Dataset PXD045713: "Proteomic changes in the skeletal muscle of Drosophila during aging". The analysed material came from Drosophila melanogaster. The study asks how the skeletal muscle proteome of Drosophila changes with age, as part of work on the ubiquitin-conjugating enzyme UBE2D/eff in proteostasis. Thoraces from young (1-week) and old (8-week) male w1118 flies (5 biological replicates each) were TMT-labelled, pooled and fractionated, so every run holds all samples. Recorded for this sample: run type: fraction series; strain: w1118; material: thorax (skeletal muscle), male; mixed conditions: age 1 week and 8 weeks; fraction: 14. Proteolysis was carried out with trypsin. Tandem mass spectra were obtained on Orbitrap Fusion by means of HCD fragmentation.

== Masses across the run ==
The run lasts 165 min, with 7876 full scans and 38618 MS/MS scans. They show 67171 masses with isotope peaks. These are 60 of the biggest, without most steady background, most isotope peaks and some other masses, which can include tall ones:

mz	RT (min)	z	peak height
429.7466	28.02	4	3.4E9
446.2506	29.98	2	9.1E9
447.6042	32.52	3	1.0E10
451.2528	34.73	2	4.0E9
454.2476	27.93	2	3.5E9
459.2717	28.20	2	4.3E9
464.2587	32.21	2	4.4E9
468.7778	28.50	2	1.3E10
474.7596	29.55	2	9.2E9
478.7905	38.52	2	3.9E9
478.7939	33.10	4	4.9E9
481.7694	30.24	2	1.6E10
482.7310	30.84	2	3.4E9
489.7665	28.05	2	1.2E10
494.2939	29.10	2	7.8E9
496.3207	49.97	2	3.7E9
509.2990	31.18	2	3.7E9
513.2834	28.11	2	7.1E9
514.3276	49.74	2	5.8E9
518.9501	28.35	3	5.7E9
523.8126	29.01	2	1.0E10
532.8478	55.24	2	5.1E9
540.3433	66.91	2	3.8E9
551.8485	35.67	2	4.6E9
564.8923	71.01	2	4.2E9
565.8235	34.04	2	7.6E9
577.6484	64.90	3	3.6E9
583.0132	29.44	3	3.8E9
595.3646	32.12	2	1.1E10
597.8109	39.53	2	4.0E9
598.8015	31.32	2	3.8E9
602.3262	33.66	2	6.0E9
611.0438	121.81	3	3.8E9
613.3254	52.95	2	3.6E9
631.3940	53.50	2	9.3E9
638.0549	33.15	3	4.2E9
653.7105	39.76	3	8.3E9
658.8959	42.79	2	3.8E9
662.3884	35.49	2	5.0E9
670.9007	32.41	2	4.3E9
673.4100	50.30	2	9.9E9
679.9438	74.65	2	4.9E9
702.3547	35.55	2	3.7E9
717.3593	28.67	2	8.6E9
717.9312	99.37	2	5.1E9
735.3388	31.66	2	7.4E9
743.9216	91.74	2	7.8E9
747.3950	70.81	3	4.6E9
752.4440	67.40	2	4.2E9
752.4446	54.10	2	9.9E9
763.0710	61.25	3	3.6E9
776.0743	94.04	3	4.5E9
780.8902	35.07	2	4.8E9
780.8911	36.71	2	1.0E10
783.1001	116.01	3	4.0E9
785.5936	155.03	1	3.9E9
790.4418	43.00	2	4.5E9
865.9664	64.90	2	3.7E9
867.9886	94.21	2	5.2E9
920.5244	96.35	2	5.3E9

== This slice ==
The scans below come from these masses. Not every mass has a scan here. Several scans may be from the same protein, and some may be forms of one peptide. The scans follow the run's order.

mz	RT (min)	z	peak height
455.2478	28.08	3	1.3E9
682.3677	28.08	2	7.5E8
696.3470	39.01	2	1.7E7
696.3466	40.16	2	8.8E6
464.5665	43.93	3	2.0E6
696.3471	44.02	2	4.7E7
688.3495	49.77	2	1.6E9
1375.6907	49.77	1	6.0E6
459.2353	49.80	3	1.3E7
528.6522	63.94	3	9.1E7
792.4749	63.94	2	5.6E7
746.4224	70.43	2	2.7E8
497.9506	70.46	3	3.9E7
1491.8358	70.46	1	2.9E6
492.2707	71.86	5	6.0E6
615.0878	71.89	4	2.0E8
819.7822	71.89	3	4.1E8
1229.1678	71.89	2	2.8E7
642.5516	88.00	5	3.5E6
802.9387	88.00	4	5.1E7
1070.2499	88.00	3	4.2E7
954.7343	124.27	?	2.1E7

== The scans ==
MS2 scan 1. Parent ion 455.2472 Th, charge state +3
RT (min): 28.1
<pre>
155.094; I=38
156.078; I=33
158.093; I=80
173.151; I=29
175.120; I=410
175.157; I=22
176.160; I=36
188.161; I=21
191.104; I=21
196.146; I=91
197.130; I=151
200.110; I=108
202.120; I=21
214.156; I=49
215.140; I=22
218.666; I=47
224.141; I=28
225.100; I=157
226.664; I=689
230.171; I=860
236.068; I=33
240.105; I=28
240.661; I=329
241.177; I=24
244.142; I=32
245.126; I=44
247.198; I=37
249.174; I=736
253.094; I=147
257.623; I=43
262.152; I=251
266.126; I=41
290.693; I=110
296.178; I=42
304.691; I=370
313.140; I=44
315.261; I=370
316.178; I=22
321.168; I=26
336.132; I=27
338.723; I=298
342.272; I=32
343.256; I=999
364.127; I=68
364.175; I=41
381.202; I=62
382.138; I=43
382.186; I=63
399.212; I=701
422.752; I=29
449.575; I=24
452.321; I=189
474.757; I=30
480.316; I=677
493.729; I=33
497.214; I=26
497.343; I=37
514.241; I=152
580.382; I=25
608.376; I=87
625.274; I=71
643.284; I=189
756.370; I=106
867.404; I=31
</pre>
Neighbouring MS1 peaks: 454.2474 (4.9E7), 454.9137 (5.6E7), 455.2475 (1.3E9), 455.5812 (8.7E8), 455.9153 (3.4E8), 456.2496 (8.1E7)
Ions assigned: 175.120 y1 | 262.152 y2 | 399.212 y3 | 200.110 y3^2 | 514.241 y4 | 257.623 y4^2 | 643.284 y5 | 756.370 y6 | 343.256 b1 | 480.316 b2 | 240.661 b2^2 | 608.376 b3 | 304.691 b3^2 | 158.093 y1-17 | 244.142 y2-18 | 245.126 y2-17 | 381.202 y3-18 | 382.186 y3-17 | 191.104 y3-18^2 | 497.214 y4-17 | 625.274 y5-18 | 313.140 y5-18^2 | 867.404 y7-17 | 296.178 b3-17^2 | 474.757 b6-17^2 | 315.261 a1 | 452.321 a2 | 580.382 a3 | 449.575 precursor-17^3 | 225.100 int HS | 253.094 int DH | 266.126 int HQ | 364.127 int EDH-18 | 382.138 int EDH | 230.171 tag ion
First choice: [TMT6plex]-IHQLEDHSR
P(correct): 0.99
Other possibilities: none close
Protein: Titin (sls, Q9I7U4)

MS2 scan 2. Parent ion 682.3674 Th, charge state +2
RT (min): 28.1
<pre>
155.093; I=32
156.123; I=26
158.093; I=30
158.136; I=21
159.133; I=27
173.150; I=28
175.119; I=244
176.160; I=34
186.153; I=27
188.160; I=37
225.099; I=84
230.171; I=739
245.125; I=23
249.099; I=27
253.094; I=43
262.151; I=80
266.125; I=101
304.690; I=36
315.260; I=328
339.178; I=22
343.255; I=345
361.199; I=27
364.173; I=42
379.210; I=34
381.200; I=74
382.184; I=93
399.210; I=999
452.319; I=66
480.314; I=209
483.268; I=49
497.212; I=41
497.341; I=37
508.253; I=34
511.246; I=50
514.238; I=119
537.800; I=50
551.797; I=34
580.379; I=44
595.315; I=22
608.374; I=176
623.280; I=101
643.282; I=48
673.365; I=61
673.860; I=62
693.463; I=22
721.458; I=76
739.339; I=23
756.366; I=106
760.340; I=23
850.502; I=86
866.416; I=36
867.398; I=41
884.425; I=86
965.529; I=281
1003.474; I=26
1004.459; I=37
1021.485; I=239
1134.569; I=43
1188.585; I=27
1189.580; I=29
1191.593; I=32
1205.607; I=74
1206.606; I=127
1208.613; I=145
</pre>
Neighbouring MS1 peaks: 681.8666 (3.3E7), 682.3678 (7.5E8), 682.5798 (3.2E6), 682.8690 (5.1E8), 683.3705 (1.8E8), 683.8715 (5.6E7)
The same neutral mass as scan 1, at another charge and at about the same time. Shared peaks include that scan's b2, b3, y1, y2, y3, y4, y5 and y6.
Ions assigned: 175.119 y1 | 262.151 y2 | 399.210 y3 | 514.238 y4 | 643.282 y5 | 756.366 y6 | 884.425 y7 | 1021.485 y8 | 511.246 y8^2 | 343.255 b1 | 480.314 b2 | 608.374 b3 | 721.458 b4 | 850.502 b5 | 965.529 b6 | 483.268 b6^2 | 551.797 b7^2 | 595.315 b8^2 | 158.093 y1-17 | 245.125 y2-17 | 381.200 y3-18 | 382.184 y3-17 | 497.212 y4-17 | 739.339 y6-17 | 866.416 y7-18 | 867.398 y7-17 | 1003.474 y8-18 | 1004.459 y8-17 | 315.260 a1 | 452.319 a2 | 580.379 a3 | 693.463 a4 | 673.365 precursor-18^2 | 673.860 precursor-17^2 | 225.099 int HS | 253.094 int DH | 266.125 int HQ | 379.210 int HQL | 508.253 int HQLE | 230.171 tag ion
First choice: [TMT6plex]-IHQLEDHSR
P(correct): 0.99
Other possibilities: none close
Protein: Titin (sls, Q9I7U4)

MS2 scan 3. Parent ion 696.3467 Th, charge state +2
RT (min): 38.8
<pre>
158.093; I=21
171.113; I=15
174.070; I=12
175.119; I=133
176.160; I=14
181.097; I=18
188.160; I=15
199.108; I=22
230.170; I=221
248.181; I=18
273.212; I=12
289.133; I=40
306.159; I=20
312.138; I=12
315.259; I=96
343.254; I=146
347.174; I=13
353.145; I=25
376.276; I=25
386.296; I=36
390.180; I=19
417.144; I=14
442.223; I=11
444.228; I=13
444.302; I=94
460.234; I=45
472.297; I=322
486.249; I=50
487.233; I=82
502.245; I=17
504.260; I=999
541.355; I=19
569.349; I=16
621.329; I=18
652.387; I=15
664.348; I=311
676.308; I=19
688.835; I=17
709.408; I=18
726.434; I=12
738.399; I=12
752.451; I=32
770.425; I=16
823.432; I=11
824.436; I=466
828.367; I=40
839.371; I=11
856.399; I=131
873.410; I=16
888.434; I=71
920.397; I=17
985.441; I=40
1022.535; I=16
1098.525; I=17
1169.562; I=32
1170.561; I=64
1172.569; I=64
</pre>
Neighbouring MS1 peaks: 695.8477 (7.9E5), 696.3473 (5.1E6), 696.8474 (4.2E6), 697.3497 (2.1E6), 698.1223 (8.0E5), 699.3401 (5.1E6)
Ions assigned: 175.119 y1 | 306.159 y2 | 504.260 y4 | 676.308 y6 | 920.397 y8 | 343.254 b1 | 472.297 b2 | 569.349 b3 | 888.434 b6 | 158.093 y1-17 | 289.133 y2-17 | 390.180 y3-17 | 486.249 y4-18 | 487.233 y4-17 | 856.399 y8-64 | 985.441 y9-64 | 652.387 b4-64 | 709.408 b5-64 | 824.436 b6-64 | 1022.535 b8-64 | 315.259 a1 | 444.302 a2 | 541.355 a3 | 664.348 precursor-64^2 | 171.113 int PT-28 | 181.097 int PT-18 | 199.108 int PT | 417.144 int PM[Oxidation]GD | 230.170 tag ion
First choice: [TMT6plex]-LEPM[Oxidation]GDPTMR
P(correct): 0.99
Other possibilities: none close
Protein: Titin (sls, Q9I7U4)

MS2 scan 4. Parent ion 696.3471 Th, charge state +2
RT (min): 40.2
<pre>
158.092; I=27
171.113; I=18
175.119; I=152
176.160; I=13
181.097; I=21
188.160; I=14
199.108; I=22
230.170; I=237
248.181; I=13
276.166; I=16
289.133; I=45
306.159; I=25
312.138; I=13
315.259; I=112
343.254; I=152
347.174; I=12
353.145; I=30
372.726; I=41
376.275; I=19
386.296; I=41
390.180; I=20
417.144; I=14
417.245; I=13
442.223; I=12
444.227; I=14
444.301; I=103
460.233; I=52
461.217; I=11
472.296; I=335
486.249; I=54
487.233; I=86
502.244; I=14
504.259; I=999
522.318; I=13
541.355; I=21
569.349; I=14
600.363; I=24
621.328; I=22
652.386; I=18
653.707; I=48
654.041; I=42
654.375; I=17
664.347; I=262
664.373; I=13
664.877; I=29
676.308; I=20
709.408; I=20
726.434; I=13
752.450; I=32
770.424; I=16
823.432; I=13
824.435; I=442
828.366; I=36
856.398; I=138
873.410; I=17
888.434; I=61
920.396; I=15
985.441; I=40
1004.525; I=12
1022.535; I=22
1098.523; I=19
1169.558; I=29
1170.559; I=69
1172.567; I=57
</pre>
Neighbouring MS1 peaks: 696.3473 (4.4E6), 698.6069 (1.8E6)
The same precursor as scan 3. Recurring here: scan 3's b2, b3, b6, y1, y2, y4, y6 and y8.
Ions assigned: 175.119 y1 | 306.159 y2 | 504.259 y4 | 676.308 y6 | 920.396 y8 | 343.254 b1 | 472.296 b2 | 569.349 b3 | 888.434 b6 | 158.092 y1-17 | 289.133 y2-17 | 390.180 y3-17 | 486.249 y4-18 | 487.233 y4-17 | 856.398 y8-64 | 985.441 y9-64 | 652.386 b4-64 | 709.408 b5-64 | 824.435 b6-64 | 1022.535 b8-64 | 315.259 a1 | 444.301 a2 | 541.355 a3 | 664.347 precursor-64^2 | 171.113 int PT-28 | 181.097 int PT-18 | 199.108 int PT | 417.144 int PM[Oxidation]GD | 230.170 tag ion
First choice: [TMT6plex]-LEPM[Oxidation]GDPTMR
P(correct): 0.99
Other possibilities: none close
Protein: Titin (sls, Q9I7U4)

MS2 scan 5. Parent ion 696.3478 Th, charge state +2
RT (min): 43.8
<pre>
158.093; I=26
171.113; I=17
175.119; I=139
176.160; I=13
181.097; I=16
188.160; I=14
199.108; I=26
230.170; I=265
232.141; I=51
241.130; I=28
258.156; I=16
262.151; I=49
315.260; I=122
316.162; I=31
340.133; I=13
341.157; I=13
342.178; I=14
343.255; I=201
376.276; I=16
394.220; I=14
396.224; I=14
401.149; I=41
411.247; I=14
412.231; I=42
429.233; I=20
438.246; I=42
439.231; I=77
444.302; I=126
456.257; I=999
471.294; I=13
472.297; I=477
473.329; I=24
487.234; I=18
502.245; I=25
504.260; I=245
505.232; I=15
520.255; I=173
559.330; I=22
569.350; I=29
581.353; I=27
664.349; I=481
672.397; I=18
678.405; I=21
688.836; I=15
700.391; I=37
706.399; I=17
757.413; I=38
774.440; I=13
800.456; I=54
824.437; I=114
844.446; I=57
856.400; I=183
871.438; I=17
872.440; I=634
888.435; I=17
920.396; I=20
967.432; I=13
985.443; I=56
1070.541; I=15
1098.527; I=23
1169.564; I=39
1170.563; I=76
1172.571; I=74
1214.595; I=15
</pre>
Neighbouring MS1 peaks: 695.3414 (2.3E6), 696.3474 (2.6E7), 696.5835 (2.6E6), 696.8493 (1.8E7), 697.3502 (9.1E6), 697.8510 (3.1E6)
The same precursor as scan 4, but 4 min later. A modification may sit on another residue here, which would move the fragments between the two sites. The peaks in common include that scan's b1, b2, b3, y1 and y8.
Ions assigned: 175.119 y1 | 520.255 y4 | 920.396 y8 | 343.255 b1 | 472.297 b2 | 569.350 b3 | 700.391 b4 | 757.413 b5 | 872.440 b6 | 1070.541 b8 | 158.093 y1-17 | 258.156 y2-64 | 456.257 y4-64 | 502.245 y4-18 | 856.400 y8-64 | 985.443 y9-64 | 315.260 a1 | 444.302 a2 | 672.397 a4 | 844.446 a6 | 664.349 precursor-64^2 | 401.149 int PMGD | 230.170 tag ion
First choice: [TMT6plex]-LEPMGDPTM[Oxidation]R
P(correct): 0.99
Other possibilities: none close
Protein: Titin (sls, Q9I7U4)

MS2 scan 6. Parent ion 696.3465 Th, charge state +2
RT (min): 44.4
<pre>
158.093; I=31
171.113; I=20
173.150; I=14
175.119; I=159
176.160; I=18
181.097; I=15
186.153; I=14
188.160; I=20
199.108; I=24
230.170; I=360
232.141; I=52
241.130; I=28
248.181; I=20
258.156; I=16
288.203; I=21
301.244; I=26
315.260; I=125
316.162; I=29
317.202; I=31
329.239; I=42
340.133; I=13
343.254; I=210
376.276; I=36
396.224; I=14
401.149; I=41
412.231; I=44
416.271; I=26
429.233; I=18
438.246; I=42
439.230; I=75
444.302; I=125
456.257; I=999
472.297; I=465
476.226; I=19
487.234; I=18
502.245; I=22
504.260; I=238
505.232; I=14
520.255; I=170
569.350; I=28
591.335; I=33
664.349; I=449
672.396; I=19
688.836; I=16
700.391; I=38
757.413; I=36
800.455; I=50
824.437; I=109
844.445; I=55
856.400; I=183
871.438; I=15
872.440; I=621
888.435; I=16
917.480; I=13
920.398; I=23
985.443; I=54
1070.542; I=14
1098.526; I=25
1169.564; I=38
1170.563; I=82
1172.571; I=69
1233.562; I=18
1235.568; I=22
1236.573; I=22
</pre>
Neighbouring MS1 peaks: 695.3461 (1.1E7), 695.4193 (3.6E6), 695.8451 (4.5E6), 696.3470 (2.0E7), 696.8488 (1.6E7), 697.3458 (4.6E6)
Same precursor as scan 3, but 6 min later. A modification may sit on another residue here, which would move the fragments between the two sites. Shared peaks include scan 3's b1, b2, b3, y1 and y8.
Ions assigned: 175.119 y1 | 520.255 y4 | 920.398 y8 | 343.254 b1 | 472.297 b2 | 569.350 b3 | 700.391 b4 | 757.413 b5 | 872.440 b6 | 1070.542 b8 | 158.093 y1-17 | 258.156 y2-64 | 456.257 y4-64 | 502.245 y4-18 | 856.400 y8-64 | 985.443 y9-64 | 315.260 a1 | 444.302 a2 | 672.396 a4 | 844.445 a6 | 664.349 precursor-64^2 | 401.149 int PMGD | 230.170 tag ion
First choice: [TMT6plex]-LEPMGDPTM[Oxidation]R
P(correct): 0.99
Other possibilities: none close
Protein: Titin (sls, Q9I7U4)

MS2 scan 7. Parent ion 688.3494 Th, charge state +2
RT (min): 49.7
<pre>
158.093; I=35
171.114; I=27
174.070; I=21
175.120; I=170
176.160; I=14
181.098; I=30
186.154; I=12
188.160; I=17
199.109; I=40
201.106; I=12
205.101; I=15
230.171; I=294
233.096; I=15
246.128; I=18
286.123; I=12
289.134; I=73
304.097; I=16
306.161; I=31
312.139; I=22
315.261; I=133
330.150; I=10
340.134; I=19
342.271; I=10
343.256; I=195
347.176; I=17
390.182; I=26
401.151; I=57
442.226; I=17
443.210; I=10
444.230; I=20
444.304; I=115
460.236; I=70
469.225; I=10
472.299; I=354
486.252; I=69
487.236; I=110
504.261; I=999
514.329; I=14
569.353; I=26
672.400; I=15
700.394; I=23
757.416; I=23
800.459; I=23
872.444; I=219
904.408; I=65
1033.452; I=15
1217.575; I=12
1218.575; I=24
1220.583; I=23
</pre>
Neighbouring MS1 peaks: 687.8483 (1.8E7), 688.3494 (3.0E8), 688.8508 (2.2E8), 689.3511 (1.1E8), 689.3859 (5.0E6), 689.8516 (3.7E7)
Against scan 6, the neutral mass is about 15.99 Da lighter. The peaks in common include scan 6's b1, b2, b3, b4, b5, b6 and y1. Moved by the same mass: that scan's y4 to 504.261, y8 to 904.408.
Ions assigned: 175.120 y1 | 306.161 y2 | 504.261 y4 | 904.408 y8 | 1033.452 y9 | 343.256 b1 | 472.299 b2 | 569.353 b3 | 700.394 b4 | 757.416 b5 | 872.444 b6 | 158.093 y1-17 | 289.134 y2-17 | 390.182 y3-17 | 486.252 y4-18 | 487.236 y4-17 | 330.150 y6-17^2 | 315.261 a1 | 444.304 a2 | 672.400 a4 | 171.114 int PT-28 | 181.098 int PT-18 | 199.109 int PT | 205.101 int TM-28 | 233.096 int TM | 286.123 int PMG | 304.097 int MGD | 401.151 int PMGD | 230.171 tag ion
First choice: [TMT6plex]-LEPMGDPTMR
P(correct): 0.99
Other possibilities: none close
Protein: Titin (sls, Q9I7U4)

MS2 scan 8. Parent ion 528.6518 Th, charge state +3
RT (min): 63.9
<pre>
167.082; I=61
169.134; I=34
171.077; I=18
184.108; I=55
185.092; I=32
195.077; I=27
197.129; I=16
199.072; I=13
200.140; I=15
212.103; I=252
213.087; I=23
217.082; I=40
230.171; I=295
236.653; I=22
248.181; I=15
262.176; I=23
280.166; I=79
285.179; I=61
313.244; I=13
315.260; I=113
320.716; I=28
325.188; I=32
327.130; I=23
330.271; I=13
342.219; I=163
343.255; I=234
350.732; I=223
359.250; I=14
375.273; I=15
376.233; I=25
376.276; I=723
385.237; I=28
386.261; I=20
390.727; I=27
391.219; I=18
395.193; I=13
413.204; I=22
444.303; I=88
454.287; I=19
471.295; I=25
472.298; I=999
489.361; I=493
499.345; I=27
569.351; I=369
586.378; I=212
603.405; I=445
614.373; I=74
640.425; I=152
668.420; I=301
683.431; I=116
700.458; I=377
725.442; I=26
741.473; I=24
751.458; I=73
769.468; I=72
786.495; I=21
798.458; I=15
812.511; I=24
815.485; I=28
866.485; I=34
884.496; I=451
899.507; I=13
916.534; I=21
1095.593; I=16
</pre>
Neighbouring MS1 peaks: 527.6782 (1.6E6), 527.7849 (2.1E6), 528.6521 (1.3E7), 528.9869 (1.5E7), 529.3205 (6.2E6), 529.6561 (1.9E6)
Ions assigned: 376.276 y1 | 489.361 y2 | 603.405 y3 | 700.458 y4 | 350.732 y4^2 | 815.485 y5 | 916.534 y6 | 343.255 b1 | 472.298 b2 | 569.351 b3 | 668.420 b4 | 769.468 b5 | 884.496 b6 | 1095.593 b8 | 359.250 y1-17 | 586.378 y3-17 | 683.431 y4-17 | 342.219 y4-17^2 | 798.458 y5-17 | 899.507 y6-17 | 454.287 b2-18 | 751.458 b5-18 | 866.485 b6-18 | 315.260 a1 | 444.303 a2 | 640.425 a4 | 741.473 a5 | 169.134 int PV-28 | 184.108 int PN-28 | 185.092 int DP-28 | 197.129 int PV | 199.072 int TD-18 | 212.103 int PN | 213.087 int DP | 217.082 int TD | 325.188 int PNL | 327.130 int DPN | 413.204 int PVTD | 230.171 tag ion
First choice: [TMT6plex]-IEPVTDPNLK[TMT6plex]
P(correct): 0.99
Other possibilities: none close
Protein: Titin (sls, Q9I7U4)

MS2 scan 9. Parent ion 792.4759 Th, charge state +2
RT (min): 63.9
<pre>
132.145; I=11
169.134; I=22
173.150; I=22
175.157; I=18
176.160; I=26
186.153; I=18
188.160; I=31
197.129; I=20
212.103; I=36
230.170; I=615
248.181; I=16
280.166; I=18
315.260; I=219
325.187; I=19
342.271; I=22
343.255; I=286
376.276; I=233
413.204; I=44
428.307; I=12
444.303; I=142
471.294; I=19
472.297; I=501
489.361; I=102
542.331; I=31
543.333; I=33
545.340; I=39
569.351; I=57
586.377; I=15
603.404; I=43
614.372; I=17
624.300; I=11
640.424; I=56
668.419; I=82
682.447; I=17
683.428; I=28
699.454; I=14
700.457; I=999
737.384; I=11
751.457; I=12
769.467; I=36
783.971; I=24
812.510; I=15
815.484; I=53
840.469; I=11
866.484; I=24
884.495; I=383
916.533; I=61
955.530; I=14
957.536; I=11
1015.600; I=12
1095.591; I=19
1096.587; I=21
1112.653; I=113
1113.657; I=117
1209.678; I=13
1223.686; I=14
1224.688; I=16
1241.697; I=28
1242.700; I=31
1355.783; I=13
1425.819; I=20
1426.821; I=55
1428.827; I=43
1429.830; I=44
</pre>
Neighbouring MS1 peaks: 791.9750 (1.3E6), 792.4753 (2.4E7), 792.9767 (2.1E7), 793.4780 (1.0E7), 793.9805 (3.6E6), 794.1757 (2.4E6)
Same neutral mass as scan 8, in a different charge state and at about the same time. Recurring here: that scan's b6, b8, y1, y2, y3, y4, y5 and y6.
Ions assigned: 376.276 y1 | 489.361 y2 | 603.404 y3 | 700.457 y4 | 815.484 y5 | 916.533 y6 | 1015.600 y7 | 1112.653 y8 | 1241.697 y9 | 343.255 b1 | 472.297 b2 | 569.351 b3 | 668.419 b4 | 769.467 b5 | 884.495 b6 | 1095.591 b8 | 586.377 y3-17 | 682.447 y4-18 | 683.428 y4-17 | 1223.686 y9-18 | 751.457 b5-18 | 866.484 b6-18 | 315.260 a1 | 444.303 a2 | 640.424 a4 | 169.134 int PV-28 | 197.129 int PV | 212.103 int PN | 325.187 int PNL | 413.204 int PVTD | 624.300 int PVTDPN | 230.170 tag ion | 1096.587 b8 isotope | 1113.657 y8 isotope | 1224.688 y9-18 isotope | 1242.700 y9 isotope
First choice: [TMT6plex]-IEPVTDPNLK[TMT6plex]
P(correct): 0.99
Other possibilities: none close
Protein: Titin (sls, Q9I7U4)

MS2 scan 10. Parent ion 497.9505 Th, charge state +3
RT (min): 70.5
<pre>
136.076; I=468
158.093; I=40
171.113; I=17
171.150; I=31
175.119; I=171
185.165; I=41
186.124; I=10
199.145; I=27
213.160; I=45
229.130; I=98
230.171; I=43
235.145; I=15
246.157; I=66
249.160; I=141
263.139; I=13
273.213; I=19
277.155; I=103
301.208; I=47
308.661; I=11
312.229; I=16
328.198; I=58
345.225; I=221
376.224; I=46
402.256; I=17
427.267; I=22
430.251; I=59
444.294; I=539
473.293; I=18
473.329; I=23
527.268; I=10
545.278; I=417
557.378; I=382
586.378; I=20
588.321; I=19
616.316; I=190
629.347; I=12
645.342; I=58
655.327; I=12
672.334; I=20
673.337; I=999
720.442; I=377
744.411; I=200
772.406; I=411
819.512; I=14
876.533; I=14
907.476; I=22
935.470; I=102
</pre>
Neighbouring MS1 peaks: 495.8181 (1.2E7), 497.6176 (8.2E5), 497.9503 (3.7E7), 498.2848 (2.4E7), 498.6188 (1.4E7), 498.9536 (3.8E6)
Ions assigned: 175.119 y1 | 246.157 y2 | 345.225 y3 | 444.294 y4 | 557.378 y5 | 720.442 y6 | 819.512 y7 | 876.533 y8 | 301.208 b1 | 430.251 b2 | 545.278 b3 | 616.316 b4 | 673.337 b5 | 772.406 b6 | 935.470 b7 | 158.093 y1-17 | 229.130 y2-17 | 328.198 y3-17 | 427.267 y4-17 | 527.268 b3-18 | 655.327 b5-18 | 273.213 a1 | 402.256 a2 | 588.321 a4 | 645.342 a5 | 744.411 a6 | 907.476 a7 | 171.113 int VA | 171.150 int VV-28 | 185.165 int LV-28 | 199.145 int VV | 213.160 int LV | 235.145 int VY-28 | 249.160 int YL-28 | 263.139 int VY | 277.155 int YL | 312.229 int LVV | 376.224 int VYL | 136.076 imm(Y) | 230.171 tag ion
First choice: [TMT6plex]-AEDAGVYLVVAR
P(correct): 0.99
Other possibilities: none close
Protein: Titin (sls, Q9I7U4)

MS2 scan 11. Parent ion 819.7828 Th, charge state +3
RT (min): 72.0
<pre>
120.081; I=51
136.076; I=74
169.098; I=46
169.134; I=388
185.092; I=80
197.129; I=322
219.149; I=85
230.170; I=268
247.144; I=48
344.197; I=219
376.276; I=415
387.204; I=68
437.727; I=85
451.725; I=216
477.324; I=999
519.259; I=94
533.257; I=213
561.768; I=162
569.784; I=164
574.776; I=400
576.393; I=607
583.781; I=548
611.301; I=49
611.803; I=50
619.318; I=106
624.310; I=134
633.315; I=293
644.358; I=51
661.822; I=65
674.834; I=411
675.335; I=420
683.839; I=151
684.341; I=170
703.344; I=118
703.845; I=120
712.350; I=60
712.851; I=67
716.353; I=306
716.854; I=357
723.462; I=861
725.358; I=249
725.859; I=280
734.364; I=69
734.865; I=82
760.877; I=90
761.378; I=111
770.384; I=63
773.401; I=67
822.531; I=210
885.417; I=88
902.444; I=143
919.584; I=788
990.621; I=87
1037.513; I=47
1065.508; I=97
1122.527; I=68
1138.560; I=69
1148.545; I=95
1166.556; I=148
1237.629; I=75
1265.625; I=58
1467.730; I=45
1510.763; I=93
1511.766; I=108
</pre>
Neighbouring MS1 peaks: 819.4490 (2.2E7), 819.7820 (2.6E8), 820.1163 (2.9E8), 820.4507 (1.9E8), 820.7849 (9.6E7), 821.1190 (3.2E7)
Ions assigned: 376.276 y1 | 477.324 y2 | 576.393 y3 | 723.462 y4 | 822.531 y5 | 919.584 y6 | 990.621 y7 | 644.358 b3 | 773.401 b4 | 387.204 b4^2 | 902.444 b5 | 451.725 b5^2 | 1065.508 b6 | 533.257 b6^2 | 1166.556 b7 | 583.781 b7^2 | 1265.625 b8 | 633.315 b8^2 | 683.839 b9^2 | 1467.730 b10 | 734.364 b10^2 | 885.417 b5-17 | 1148.545 b7-18 | 574.776 b7-18^2 | 624.310 b8-18^2 | 674.834 b9-18^2 | 725.358 b10-18^2 | 760.877 b11-18^2 | 1037.513 a6 | 1138.560 a7 | 1237.629 a8 | 169.098 int AP | 169.134 int PV-28 | 197.129 int PV | 219.149 int VF-28 | 247.144 int VF | 344.197 int PVF | 120.081 imm(F) | 136.076 imm(Y) | 230.170 tag ion | 675.335 b9-18^2 isotope | 684.341 b9^2 isotope | 725.859 b10-18^2 isotope | 734.865 b10^2 isotope | 761.378 b11-18^2 isotope
First choice: [TMT6plex]-REEEEYTVTTAPVFVTK[TMT6plex]
P(correct): 0.99
Other possibilities: none close
Protein: Titin (sls, Q9I7U4)

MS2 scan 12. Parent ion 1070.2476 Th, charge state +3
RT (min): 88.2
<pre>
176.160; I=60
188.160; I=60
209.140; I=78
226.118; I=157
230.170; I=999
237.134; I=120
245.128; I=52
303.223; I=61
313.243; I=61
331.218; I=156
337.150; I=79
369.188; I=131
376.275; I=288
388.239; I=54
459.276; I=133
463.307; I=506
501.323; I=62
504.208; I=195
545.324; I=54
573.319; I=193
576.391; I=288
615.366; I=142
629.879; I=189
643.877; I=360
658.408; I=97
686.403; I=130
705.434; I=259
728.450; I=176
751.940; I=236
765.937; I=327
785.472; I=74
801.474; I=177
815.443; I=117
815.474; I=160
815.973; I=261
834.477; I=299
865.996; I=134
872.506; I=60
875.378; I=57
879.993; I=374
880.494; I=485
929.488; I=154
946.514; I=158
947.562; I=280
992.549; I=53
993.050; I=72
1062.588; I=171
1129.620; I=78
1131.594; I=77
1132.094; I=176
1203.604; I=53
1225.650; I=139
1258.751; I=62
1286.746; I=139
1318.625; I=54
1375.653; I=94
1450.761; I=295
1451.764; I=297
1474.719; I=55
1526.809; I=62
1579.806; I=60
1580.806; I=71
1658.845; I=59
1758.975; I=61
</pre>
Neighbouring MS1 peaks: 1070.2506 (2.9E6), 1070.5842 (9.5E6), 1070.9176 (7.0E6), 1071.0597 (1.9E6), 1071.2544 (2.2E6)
Ions assigned: 376.275 y1 | 463.307 y2 | 576.391 y3 | 705.434 y4 | 834.477 y5 | 947.562 y6 | 1062.588 y7 | 1225.650 y8 | 1450.761 y10 | 1579.806 y11 | 331.218 b1 | 459.276 b2 | 573.319 b3 | 686.403 b4 | 815.443 b5 | 929.488 b6 | 1286.746 b7 | 643.877 b7^2 | 765.937 b9^2 | 815.474 b10^2 | 1758.975 b11 | 879.993 b11^2 | 992.549 b13^2 | 1131.594 b15^2 | 303.223 a1 | 545.324 a3 | 658.408 a4 | 1258.751 a7 | 226.118 int PQ | 245.128 int PF | 504.208 int PQYD | 230.170 tag ion | 815.973 b10^2 isotope | 880.494 b11^2 isotope | 993.050 b13^2 isotope | 1132.094 b15^2 isotope | 1451.764 y10 isotope | 1580.806 y11 isotope
First choice: [TMT6plex]-TQNLENK[TMT6plex]PFVEPQYDIEEISK[TMT6plex]
P(correct): 0.99
Other possibilities: none close
Protein: Titin (sls, Q9I7U4)

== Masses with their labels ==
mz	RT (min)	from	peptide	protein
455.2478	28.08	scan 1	[TMT6plex]-IHQLEDHSR	sls
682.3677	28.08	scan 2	[TMT6plex]-IHQLEDHSR	sls
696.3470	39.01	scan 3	[TMT6plex]-LEPM[Oxidation]GDPTMR	sls
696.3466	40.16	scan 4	[TMT6plex]-LEPM[Oxidation]GDPTMR	sls
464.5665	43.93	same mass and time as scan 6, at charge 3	[TMT6plex]-LEPMGDPTM[Oxidation]R	sls
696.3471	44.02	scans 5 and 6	[TMT6plex]-LEPMGDPTM[Oxidation]R	sls
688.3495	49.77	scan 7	[TMT6plex]-LEPMGDPTMR	sls
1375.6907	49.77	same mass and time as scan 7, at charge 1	[TMT6plex]-LEPMGDPTMR	sls
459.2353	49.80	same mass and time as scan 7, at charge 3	[TMT6plex]-LEPMGDPTMR	sls
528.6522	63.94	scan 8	[TMT6plex]-IEPVTDPNLK[TMT6plex]	sls
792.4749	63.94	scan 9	[TMT6plex]-IEPVTDPNLK[TMT6plex]	sls
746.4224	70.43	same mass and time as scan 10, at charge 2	[TMT6plex]-AEDAGVYLVVAR	sls
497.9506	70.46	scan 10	[TMT6plex]-AEDAGVYLVVAR	sls
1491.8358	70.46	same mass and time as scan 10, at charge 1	[TMT6plex]-AEDAGVYLVVAR	sls
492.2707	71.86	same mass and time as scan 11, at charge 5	[TMT6plex]-REEEEYTVTTAPVFVTK[TMT6plex]	sls
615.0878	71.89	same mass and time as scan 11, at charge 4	[TMT6plex]-REEEEYTVTTAPVFVTK[TMT6plex]	sls
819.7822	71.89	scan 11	[TMT6plex]-REEEEYTVTTAPVFVTK[TMT6plex]	sls
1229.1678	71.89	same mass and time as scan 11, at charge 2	[TMT6plex]-REEEEYTVTTAPVFVTK[TMT6plex]	sls
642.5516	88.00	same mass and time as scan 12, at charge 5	[TMT6plex]-TQNLENK[TMT6plex]PFVEPQYDIEEISK[TMT6plex]	sls
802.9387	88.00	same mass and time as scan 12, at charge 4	[TMT6plex]-TQNLENK[TMT6plex]PFVEPQYDIEEISK[TMT6plex]	sls
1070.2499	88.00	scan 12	[TMT6plex]-TQNLENK[TMT6plex]PFVEPQYDIEEISK[TMT6plex]	sls
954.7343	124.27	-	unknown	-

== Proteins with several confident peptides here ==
- Scans 1, 2, 3, 4, 5, 6, 7, 8, 9, 10, 11 and 12: 6 peptides of Titin (sls, Q9I7U4). These scans cover residues 1091-1102, 1135-1155, 1182-1191, 1448-1457, 1801-1809 and 1813-1829 of its 18141 residues.